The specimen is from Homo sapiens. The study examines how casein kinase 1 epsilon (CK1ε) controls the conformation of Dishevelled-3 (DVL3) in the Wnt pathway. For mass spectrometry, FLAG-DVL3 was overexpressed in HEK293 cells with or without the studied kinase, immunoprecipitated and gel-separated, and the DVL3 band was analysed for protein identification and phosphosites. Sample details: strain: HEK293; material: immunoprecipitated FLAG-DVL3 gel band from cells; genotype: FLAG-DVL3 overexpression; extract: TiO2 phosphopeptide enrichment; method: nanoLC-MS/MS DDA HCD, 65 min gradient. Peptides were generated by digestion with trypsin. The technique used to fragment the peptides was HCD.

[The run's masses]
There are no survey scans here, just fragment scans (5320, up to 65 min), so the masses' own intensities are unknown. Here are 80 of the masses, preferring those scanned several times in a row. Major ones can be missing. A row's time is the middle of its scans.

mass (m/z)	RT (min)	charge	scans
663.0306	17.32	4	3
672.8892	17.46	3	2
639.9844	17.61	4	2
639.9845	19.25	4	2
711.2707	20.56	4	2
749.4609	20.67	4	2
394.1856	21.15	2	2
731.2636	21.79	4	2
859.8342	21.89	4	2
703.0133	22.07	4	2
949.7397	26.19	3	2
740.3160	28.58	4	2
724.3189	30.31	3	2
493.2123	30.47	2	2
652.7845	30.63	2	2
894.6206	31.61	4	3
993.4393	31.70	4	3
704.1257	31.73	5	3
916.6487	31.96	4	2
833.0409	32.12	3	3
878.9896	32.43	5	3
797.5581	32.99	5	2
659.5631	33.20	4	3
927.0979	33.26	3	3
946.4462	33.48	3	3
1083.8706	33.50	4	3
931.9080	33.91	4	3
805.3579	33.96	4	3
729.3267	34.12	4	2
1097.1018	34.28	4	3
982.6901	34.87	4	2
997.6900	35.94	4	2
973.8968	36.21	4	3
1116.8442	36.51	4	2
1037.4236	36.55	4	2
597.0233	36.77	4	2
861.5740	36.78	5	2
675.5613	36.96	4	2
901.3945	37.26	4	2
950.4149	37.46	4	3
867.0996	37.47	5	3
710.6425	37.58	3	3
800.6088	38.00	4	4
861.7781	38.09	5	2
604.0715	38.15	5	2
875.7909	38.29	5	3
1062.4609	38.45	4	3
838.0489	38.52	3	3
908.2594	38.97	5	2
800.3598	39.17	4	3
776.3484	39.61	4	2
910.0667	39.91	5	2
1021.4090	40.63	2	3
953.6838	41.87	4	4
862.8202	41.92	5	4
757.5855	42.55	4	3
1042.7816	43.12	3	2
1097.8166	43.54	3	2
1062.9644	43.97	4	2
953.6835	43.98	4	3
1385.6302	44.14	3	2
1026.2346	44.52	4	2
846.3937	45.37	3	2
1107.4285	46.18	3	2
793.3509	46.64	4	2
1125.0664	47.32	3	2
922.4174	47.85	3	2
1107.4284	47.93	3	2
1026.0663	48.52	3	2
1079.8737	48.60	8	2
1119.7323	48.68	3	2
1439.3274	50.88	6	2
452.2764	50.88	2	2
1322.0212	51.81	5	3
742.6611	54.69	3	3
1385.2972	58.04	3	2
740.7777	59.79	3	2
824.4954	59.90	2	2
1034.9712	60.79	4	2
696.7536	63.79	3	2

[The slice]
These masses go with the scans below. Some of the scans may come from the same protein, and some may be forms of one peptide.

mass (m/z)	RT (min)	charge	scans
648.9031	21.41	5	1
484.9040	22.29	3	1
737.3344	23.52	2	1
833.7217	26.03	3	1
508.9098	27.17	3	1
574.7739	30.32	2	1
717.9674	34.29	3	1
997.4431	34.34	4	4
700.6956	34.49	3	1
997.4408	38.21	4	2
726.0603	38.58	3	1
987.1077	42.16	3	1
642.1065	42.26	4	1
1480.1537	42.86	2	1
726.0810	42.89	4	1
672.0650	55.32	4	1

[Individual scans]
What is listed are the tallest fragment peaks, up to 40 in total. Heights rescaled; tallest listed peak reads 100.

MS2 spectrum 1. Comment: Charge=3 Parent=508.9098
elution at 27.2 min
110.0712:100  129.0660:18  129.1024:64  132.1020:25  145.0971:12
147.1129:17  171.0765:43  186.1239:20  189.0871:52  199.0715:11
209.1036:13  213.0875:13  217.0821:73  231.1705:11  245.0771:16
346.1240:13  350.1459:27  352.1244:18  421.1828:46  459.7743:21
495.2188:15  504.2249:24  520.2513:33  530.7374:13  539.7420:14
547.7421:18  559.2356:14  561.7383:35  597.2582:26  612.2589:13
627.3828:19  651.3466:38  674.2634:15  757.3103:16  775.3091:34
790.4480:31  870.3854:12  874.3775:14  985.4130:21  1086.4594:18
Peak labels:
110.0712 Imm-H
132.1020 y1
186.1239 int GK
189.0871 a2
199.0715 b2-H2O
209.1036 int HA
213.0875 int PD
217.0821 b2
231.1705 y2
245.0771 int DE
346.1240 b3
350.1459 int PDH
421.1828 int PDHA
520.2513 int PDHAV
612.2589 b11++
651.3466 y6
775.3091 b7
874.3775 b8
1086.4594 b10
Putative peptide: TDEEGKDVPDHAVL - very high

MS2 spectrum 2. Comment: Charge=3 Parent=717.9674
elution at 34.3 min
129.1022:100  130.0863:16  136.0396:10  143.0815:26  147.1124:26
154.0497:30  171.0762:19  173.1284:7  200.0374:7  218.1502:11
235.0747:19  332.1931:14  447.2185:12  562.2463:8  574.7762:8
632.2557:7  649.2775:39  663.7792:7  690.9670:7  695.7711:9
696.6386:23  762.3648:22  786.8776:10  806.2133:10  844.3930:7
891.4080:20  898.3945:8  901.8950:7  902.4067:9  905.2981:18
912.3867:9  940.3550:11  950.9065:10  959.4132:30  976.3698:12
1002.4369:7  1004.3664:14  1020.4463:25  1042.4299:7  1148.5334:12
Peak labels:
129.1022 y1-H2O
130.0863 y1-NH3
147.1124 y1
171.0762 b2-CH4SO
218.1502 y2
235.0747 b2
332.1931 y3
447.2185 y4
562.2463 y5
574.7762 y10++
632.2557 y6-NH3
649.2775 y6
695.7711 b12++
696.6386 precursor-CH4SO+++
762.3648 y7
806.2133 b7
844.3930 y15++
891.4080 y8
901.8950 y16++
905.2981 b8
950.9065 y17-NH3++
959.4132 y17++
976.3698 a9
1002.4369 y9-H2O
1004.3664 b9
1020.4463 y9
1148.5334 y10
Putative peptide: SM[Oxidation]DDDFGVVKEEISDDNAK and a sodium ion in place of a proton (+21.982 Da), position not fixed by the fragments - high

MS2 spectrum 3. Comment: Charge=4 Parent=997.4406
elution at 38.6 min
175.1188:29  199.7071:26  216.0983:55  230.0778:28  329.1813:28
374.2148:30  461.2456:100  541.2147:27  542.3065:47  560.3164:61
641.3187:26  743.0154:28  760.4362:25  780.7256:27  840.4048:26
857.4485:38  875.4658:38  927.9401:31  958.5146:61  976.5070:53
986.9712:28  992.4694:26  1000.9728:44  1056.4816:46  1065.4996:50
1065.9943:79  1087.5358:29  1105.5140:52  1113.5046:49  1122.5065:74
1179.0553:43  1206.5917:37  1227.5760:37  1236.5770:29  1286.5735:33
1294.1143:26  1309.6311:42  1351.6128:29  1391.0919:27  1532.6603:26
Peak labels:
175.1188 y1
216.0983 b3
230.0778 int DN
329.1813 b4
374.2148 y3
461.2456 y4
542.3065 y5-H2O
560.3164 y5
760.4362 y7
857.4485 y8-H2O
875.4658 y8
927.9401 b20-H2O++
976.5070 y9
992.4694 b21-NH3++
1000.9728 b21++
1056.4816 b22-H2O++
1065.4996 b22++
1065.9943 b22++ isotope
1087.5358 y10-H2O
1113.5046 b23-H2O++
1122.5065 b23++
1179.0553 b24++
1227.5760 b25-H2O++
1236.5770 b25++
1286.5735 y11
1309.6311 b13
1532.6603 y14-H3PO4
Putative peptide: TGGIGDSRPPSFHPHAGGGSQENLDNDT[Phospho]ETDSLVSAQR - low; or TGGIGDSRPPSFHPHAGGGSQENLDNDTETDS[Phospho]LVSAQR - very low; or TGGIGDSRPPSFHPHAGGGS[Phospho]QENLDNDTETDSLVSAQR - very low; or TGGIGDSRPPSFHPHAGGGSQENLDNDTET[Phospho]DSLVSAQR - very low
These differ only in where the modification sits.

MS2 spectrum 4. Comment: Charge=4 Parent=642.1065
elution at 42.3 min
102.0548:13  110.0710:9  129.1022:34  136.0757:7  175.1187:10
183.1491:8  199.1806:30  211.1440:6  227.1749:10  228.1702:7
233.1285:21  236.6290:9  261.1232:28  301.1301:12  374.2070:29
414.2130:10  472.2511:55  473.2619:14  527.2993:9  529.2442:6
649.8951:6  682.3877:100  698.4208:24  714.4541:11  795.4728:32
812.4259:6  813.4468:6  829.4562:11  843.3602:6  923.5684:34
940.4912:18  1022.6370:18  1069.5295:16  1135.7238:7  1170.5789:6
Peak labels:
102.0548 Imm-E
110.0710 Imm-H
136.0757 Imm-Y
175.1187 y1
183.1491 int LP-CO
199.1806 a2
211.1440 int LP
227.1749 b2
228.1702 int VK
233.1285 int PY-CO
236.6290 y4++
261.1232 int PY
301.1301 int YH
374.2070 int PYL
414.2130 int IYH
472.2511 y4
527.2993 b4
529.2442 int YHLD
649.8951 y11++
682.3877 y6
698.4208 y12++
714.4541 int PYLVKL
795.4728 y7
812.4259 b7
923.5684 y8
940.4912 b8
1022.6370 y9
1069.5295 b9
1135.7238 y10
1170.5789 b10
Putative peptide: IIYHLDGQETPYLVKLPLPAER - very high

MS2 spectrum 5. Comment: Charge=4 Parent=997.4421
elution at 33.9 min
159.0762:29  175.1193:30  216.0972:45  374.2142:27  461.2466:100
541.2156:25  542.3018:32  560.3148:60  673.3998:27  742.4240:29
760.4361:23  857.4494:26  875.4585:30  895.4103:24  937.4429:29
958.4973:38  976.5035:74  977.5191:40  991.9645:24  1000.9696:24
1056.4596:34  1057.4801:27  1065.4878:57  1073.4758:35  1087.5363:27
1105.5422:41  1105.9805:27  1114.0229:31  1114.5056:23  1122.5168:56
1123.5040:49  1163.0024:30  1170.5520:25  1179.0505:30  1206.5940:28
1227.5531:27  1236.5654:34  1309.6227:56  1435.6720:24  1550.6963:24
Peak labels:
159.0762 b2
175.1193 y1
216.0972 b3
374.2142 y3
461.2466 y4
542.3018 y5-H2O
560.3148 y5
673.3998 y6
742.4240 y7-H2O
760.4361 y7
857.4494 y8-H2O
875.4585 y8
958.4973 y9-H3PO4
991.9645 b21-H2O++
1000.9696 b21++
1056.4596 y9
1065.4878 b22++
1087.5363 y10-H3PO4
1122.5168 b23++
1170.5520 b24-NH3++
1179.0505 b24++
1227.5531 b25-H2O++
1236.5654 b25++
1309.6227 b13
Putative peptide: TGGIGDSRPPSFHPHAGGGSQENLDNDTET[Phospho]DSLVSAQR - very low; or TGGIGDSRPPSFHPHAGGGS[Phospho]QENLDNDTETDSLVSAQR - very low; or TGGIGDSRPPSFHPHAGGGSQENLDNDTETDS[Phospho]LVSAQR - very low; or TGGIGDSRPPSFHPHAGGGSQENLDNDT[Phospho]ETDSLVSAQR - very low
These differ only in where the modification sits.

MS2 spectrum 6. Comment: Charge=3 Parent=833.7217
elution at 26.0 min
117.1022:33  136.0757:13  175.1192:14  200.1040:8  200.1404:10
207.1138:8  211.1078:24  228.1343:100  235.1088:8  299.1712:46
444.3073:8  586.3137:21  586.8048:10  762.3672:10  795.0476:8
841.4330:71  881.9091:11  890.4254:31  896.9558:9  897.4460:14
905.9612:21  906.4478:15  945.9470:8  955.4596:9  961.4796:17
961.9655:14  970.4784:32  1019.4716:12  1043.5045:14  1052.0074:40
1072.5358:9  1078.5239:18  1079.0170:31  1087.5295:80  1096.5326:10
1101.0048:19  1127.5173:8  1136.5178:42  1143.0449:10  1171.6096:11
Peak labels:
136.0757 Imm-Y
175.1192 y1
200.1040 int QA
200.1404 a2
207.1138 int AY-CO
211.1078 b2-NH3
228.1343 b2
235.1088 int AY
299.1712 b3
444.3073 y3
586.3137 y10++
841.4330 y16-H3PO4++
881.9091 y16-NH3++
890.4254 y16++
905.9612 y17-H3PO4++
945.9470 y17-H2O++
970.4784 y18-H3PO4++
1019.4716 y18++
1052.0074 y19-H3PO4++
1087.5295 y20-H3PO4++
1101.0048 y19++
1127.5173 y20-H2O++
1136.5178 y20++
1171.6096 y10
Putative peptide: VQAYEEPSVASS[Phospho]PNGKESDLRR - low; or VQAYEEPS[Phospho]VASSPNGKESDLRR - very low; or VQAYEEPSVAS[Phospho]SPNGKESDLRR - very low
These differ only in where the modification sits.

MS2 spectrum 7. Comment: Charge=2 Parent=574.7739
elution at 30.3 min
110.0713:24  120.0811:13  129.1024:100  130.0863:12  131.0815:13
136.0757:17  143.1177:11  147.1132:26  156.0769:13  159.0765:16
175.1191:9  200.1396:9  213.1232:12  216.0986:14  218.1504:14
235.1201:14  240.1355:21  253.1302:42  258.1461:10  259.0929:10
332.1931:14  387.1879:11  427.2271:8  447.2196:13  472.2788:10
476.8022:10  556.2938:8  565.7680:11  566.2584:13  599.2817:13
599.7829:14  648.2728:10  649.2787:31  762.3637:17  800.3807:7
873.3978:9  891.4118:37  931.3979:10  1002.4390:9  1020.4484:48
Against scan 2, the neutral mass is about 1003.35 Da lighter. Shared peaks include that scan's y1, y2, y3, y4, y6, y7, y8 and y9.
Peak labels:
129.1024 y1-H2O
130.0863 y1-NH3
147.1132 y1
200.1396 y2-H2O
218.1504 y2
240.1355 b2-H2O
258.1461 b2
259.0929 int EE
332.1931 y3
387.1879 b3
447.2196 y4
565.7680 precursor-H2O++
566.2584 precursor-NH3++
649.2787 y6
762.3637 y7
873.3978 y8-H2O
891.4118 y8
931.3979 b8
1002.4390 b9
1020.4484 y9
Putative peptide: KEEISDDNAK - very high

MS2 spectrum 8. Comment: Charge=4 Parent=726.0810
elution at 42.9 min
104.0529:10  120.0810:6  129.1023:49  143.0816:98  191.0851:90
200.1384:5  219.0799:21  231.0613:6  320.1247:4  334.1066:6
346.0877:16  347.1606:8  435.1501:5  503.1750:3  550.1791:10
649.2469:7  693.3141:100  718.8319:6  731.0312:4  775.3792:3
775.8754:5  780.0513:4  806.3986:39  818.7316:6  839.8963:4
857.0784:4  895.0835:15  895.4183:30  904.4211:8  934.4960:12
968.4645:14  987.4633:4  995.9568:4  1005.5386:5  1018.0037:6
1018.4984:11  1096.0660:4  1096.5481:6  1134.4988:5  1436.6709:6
Peak labels:
104.0529 Imm-M
120.0810 Imm-F
191.0851 a2
200.1384 int AK
219.0799 b2
231.0613 int DD
320.1247 int DFG
334.1066 b3
346.0877 int DDD
347.1606 y6++
435.1501 int DDFG
693.3141 y6
718.8319 y13++
731.0312 y20+++
775.3792 y14++
775.8754 y14++ isotope
780.0513 y21+++
806.3986 y7
839.8963 y15++
895.0835 y24+++
895.4183 y16-H2O++
904.4211 y16++
934.4960 y8
968.4645 y17++
1005.5386 y9
1018.0037 y18++
1018.4984 y18++ isotope
1436.6709 y13
Putative peptide: SMDDDFGVVKEEISDDNAKLPCFNGR - very high

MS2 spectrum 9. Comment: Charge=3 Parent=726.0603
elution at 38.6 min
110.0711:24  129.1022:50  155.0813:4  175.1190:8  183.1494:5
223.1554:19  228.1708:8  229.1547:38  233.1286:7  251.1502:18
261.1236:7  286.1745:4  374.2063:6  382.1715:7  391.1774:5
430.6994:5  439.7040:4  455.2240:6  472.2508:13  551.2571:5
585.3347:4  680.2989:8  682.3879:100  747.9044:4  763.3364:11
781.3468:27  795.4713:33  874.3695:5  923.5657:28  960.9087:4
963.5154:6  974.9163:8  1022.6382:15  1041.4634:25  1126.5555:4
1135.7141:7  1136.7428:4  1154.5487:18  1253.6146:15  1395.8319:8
Relative to scan 4, the neutral mass is about 389.24 Da lighter. The peaks in common include scan 4's y1, y4, y6, y7, y8, y9 and y10. Shifted by that mass: that scan's b8 to 551.2571 (b5 here), b9 to 680.2989 (b6 here), b10 to 781.3468 (b7 here).
Peak labels:
110.0711 Imm-H
175.1190 y1
223.1554 a2
228.1708 int VK
233.1286 int PY-CO
251.1502 b2
261.1236 int PY
374.2063 int PYL
382.1715 b7-H2O++
391.1774 b7++
430.6994 b8-H2O++
439.7040 b8++
455.2240 y4-NH3
472.2508 y4
551.2571 b5
585.3347 y5
680.2989 b6
682.3879 y6
747.9044 b13++
763.3364 b7-H2O
781.3468 b7
795.4713 y7
923.5657 y8
963.5154 y17++
1022.6382 y9
1041.4634 b9
1126.5555 a10
1135.7141 y10
1154.5487 b10
1253.6146 b11
1395.8319 y12
Putative peptide: HLDGQETPYLVKLPLPAER - very high

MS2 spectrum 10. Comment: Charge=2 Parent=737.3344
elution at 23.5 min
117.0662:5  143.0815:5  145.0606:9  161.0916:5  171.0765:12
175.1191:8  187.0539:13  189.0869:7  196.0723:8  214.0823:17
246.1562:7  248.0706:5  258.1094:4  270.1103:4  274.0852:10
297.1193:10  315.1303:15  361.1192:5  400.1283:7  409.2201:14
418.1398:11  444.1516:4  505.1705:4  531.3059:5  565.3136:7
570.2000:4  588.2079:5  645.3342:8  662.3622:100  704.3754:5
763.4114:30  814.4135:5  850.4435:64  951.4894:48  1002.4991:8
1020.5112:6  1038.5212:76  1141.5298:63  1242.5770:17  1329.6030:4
Peak labels:
161.0916 int ST-CO
171.0765 int ST-H2O
175.1191 y1
189.0869 int ST
246.1562 y2
248.0706 int C[Carbamidomethyl]S
258.1094 b3-H2O
409.2201 y3
418.1398 b4-H2O
505.1705 b5-H2O
565.3136 y5
645.3342 y6-NH3
662.3622 y6
763.4114 y7
850.4435 y8
951.4894 y9
1020.5112 y10-H2O
1038.5212 y10
Putative peptide: SSTC[Carbamidomethyl]STSTPGVYAR - high

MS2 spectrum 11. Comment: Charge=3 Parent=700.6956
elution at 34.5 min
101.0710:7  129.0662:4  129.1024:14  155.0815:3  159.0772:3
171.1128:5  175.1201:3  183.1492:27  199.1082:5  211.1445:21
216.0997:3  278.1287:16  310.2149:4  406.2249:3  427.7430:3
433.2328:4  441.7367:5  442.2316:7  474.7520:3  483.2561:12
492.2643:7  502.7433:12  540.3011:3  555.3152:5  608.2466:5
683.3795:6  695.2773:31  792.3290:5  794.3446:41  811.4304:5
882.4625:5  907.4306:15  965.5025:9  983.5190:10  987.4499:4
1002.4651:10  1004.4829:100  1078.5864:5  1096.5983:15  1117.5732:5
Peak labels:
101.0710 Imm-Q
171.1128 a2
175.1201 y1
183.1492 int LP-CO
199.1082 b2
211.1445 int LP
216.0997 int NT
278.1287 y2
310.2149 int PIV
406.2249 b7++
433.2328 b8-NH3++
441.7367 b8++
442.2316 b4
483.2561 b9-H2O++
492.2643 b9++
502.7433 y9++
555.3152 b5
608.2466 y5
683.3795 b6
695.2773 y6
794.3446 y7
811.4304 b7
882.4625 b8
907.4306 y8
965.5025 b9-H2O
983.5190 b9
987.4499 y9-NH3
1004.4829 y9
1078.5864 b10-H2O
1096.5983 b10
1117.5732 y10
Putative peptide: TPDKLQQATLPIVSNTDCR - very high

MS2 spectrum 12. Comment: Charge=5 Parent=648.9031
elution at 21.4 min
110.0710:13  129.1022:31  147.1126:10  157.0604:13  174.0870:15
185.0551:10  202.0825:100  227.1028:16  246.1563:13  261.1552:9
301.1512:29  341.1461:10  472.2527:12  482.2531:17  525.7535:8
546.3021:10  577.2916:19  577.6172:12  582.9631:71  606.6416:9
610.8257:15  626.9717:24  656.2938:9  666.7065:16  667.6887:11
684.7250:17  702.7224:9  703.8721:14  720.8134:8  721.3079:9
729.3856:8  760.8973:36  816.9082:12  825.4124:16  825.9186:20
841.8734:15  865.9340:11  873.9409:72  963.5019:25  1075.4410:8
Peak labels:
110.0710 Imm-H
174.0870 a2
185.0551 b2-NH3
202.0825 b2
227.1028 int PE
246.1563 y2
301.1512 b3
341.1461 int PEN
472.2527 y4
482.2531 y8++
546.3021 y9++
582.9631 y15+++
606.6416 y16+++
610.8257 y10++
656.2938 int PENSVE
703.8721 y12++
729.3856 y6
760.8973 y13++
816.9082 y14-NH3++
825.4124 y14++
825.9186 y14++ isotope
873.9409 y15++
963.5019 y8
Putative peptide: SNVVS[Phospho]PTKNEDNGAPENSVEKPHEKPEAR isolated at M+1 - moderate; or SNVVSPT[Phospho]KNEDNGAPENSVEKPHEKPEAR isolated at M+1 - very low; or SNVVSPT[Phospho]KNEDN[Deamidated]GAPENSVEKPHEKPEAR - very low

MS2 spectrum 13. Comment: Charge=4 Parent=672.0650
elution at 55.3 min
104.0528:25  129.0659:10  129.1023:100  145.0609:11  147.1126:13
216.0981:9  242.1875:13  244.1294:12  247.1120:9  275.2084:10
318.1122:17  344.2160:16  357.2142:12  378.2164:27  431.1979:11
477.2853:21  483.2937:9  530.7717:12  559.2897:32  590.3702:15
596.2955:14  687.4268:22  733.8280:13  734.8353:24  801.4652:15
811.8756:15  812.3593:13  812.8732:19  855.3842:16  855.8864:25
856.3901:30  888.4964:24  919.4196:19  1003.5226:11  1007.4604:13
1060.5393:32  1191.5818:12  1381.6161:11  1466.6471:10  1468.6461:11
Peak labels:
104.0528 Imm-M
129.0659 int AG
129.1023 y1-H2O
145.0609 int SG
147.1126 y1
216.0981 int GAS
242.1875 b2
244.1294 int KD
275.2084 y2
318.1122 int DAM
344.2160 y6++
357.2142 b3
378.2164 y3
431.1979 int DAMI
477.2853 y4
530.7717 y11++
559.2897 b5
590.3702 y5
596.2955 y12++
687.4268 y6
734.8353 y15++
801.4652 y8
812.8732 y17++
856.3901 y18++
888.4964 y9
1003.5226 y10
1007.4604 y22++
1060.5393 y11
1191.5818 y12
1381.6161 y14
1468.6461 y15
Putative peptide: IKDAMICAGASGVSSCMGDSGGPLVCKK - very high

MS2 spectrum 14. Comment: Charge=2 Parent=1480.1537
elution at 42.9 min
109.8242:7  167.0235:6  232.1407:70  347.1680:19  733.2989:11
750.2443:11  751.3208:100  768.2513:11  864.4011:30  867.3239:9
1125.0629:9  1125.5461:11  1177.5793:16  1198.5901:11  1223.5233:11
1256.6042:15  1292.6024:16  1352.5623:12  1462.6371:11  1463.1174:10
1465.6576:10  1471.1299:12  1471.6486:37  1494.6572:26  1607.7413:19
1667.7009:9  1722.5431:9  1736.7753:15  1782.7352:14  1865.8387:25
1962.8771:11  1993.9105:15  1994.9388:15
Relative to scan 8, this peptide measures about 58.00 Da heavier. Moved by the same mass: scan 8's y6 to 751.3208, y7 to 864.4011, y13 to 1494.6572.
Peak labels:
232.1407 y2
347.1680 y3
750.2443 b7-H2O
751.3208 y6
768.2513 b7
864.4011 y7
867.3239 b8
1125.0629 y20++
1177.5793 y10
1198.5901 y21++
1223.5233 b11
1292.6024 y11
1352.5623 b12
1465.6576 b13
1471.1299 precursor-H2O++
1471.6486 precursor-NH3++
1494.6572 y13
1607.7413 y14
1667.7009 b15
1736.7753 y15
1782.7352 b16
1865.8387 y16
1993.9105 y17
Putative peptide: SMDDDFGVVKEEISDDNAKLPC[Carbamidomethyl]FN[Deamidated]GR - very high

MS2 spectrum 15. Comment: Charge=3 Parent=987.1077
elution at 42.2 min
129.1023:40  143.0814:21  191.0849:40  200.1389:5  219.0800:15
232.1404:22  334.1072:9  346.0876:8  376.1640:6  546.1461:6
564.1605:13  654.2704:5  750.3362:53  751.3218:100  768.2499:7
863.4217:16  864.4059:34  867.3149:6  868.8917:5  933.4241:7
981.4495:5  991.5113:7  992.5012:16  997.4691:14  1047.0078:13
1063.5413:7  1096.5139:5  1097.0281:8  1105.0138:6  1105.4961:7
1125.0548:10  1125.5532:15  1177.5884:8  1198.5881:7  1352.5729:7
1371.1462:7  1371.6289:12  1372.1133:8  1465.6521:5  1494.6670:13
Same neutral mass as scan 14, in a different charge state. Recurring here: that scan's b13, y2, y6, y7, y10, y13, y20++ and y21++.
Peak labels:
191.0849 a2
200.1389 int AK
219.0800 b2
232.1404 y2
334.1072 b3
346.0876 int DDD
376.1640 y6++
546.1461 b5-H2O
564.1605 b5
654.2704 y5
751.3218 y6
768.2499 b7
864.4059 y7
867.3149 b8
868.8917 y15++
933.4241 y16++
981.4495 precursor-NH3+++
992.5012 y8
997.4691 y17++
1047.0078 y18++
1063.5413 y9
1105.0138 b20++
1125.0548 y20++
1125.5532 y20++ isotope
1177.5884 y10
1198.5881 y21++
1352.5729 b12
1371.1462 y24++
1465.6521 b13
1494.6670 y13
Putative peptide: SMDDDFGVVKEEISDDNAKLPC[Carbamidomethyl]FN[Deamidated]GR - very high

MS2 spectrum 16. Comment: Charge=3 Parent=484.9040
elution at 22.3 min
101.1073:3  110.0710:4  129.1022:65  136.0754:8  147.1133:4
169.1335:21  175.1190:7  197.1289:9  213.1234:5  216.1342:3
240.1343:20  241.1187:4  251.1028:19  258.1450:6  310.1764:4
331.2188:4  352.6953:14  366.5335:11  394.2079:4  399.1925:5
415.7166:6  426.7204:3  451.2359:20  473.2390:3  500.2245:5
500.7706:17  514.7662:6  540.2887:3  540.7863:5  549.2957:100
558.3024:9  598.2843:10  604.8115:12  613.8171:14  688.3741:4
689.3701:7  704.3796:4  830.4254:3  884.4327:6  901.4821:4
Peak labels:
101.1073 a1
169.1335 int PV-CO
175.1190 y1
197.1289 int PV
240.1343 b2-H2O
241.1187 b2-NH3
258.1450 b2
331.2188 y2
352.6953 y5++
399.1925 y10+++
415.7166 y7-H3PO4++
451.2359 y8-H3PO4++
500.2245 y8++
500.7706 y9-H3PO4++
549.2957 y10-H3PO4++
598.2843 y10++
613.8171 y11-H3PO4++
704.3796 y5
830.4254 y7-H3PO4
Putative peptide: KEPVAGS[Phospho]PFERR - very high

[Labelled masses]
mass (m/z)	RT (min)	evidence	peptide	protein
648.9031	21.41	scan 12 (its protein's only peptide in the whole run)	SNVVS[Phospho]PTKNEDNGAPENSVEKPHEKPEAR isolated at M+1 (modification uncertain)	LARP4 (rests on one peptide)
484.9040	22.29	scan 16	KEPVAGS[Phospho]PFERR	HIC2
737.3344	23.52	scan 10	SSTC[Carbamidomethyl]STSTPGVYAR	Chymotrypsinogen A (P00766) of Bos taurus, a contaminant
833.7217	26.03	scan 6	VQAYEEPSVASS[Phospho]PNGKESDLRR (site uncertain)	POP1
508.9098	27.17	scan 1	TDEEGKDVPDHAVL	HNRNPUL1
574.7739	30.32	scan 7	KEEISDDNAK	DVL3
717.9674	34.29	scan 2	SM[Oxidation]DDDFGVVKEEISDDNAK with a sodium ion in place of a proton (+21.982 Da) (unlocalised)	DVL3
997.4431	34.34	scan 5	TGGIGDSRPPSFHPHAGGGSQENLDNDTET[Phospho]DSLVSAQR (site uncertain)	DVL3
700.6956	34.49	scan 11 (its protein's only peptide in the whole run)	TPDKLQQATLPIVSNTDCR	Chymotrypsinogen B (P00767) of Bos taurus, a contaminant (rests on one peptide)
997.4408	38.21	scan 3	TGGIGDSRPPSFHPHAGGGSQENLDNDT[Phospho]ETDSLVSAQR (site uncertain)	DVL3
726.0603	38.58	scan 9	HLDGQETPYLVKLPLPAER	DVL3
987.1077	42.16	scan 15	SMDDDFGVVKEEISDDNAKLPC[Carbamidomethyl]FN[Deamidated]GR	DVL3
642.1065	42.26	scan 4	IIYHLDGQETPYLVKLPLPAER	DVL3
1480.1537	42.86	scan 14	SMDDDFGVVKEEISDDNAKLPC[Carbamidomethyl]FN[Deamidated]GR	DVL3
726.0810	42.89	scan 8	SMDDDFGVVKEEISDDNAKLPCFNGR	DVL3
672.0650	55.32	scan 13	IKDAMICAGASGVSSCMGDSGGPLVCKK	Chymotrypsinogen A (P00766) of Bos taurus, a contaminant

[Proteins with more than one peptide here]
- Scans 2, 3, 4, 5, 7, 8, 9, 14 and 15: 6 peptides of Segment polarity protein dishevelled homolog DVL-3 (DVL3, Q92997). These scans cover residues 6-27, 48-73 and 106-143 of its 716 residues.
- Scans 10 and 13: 2 peptides of Chymotrypsinogen A (P00766, Bos taurus), a common contaminant. These scans cover residues 176-203 and 217-230 of its 245 residues.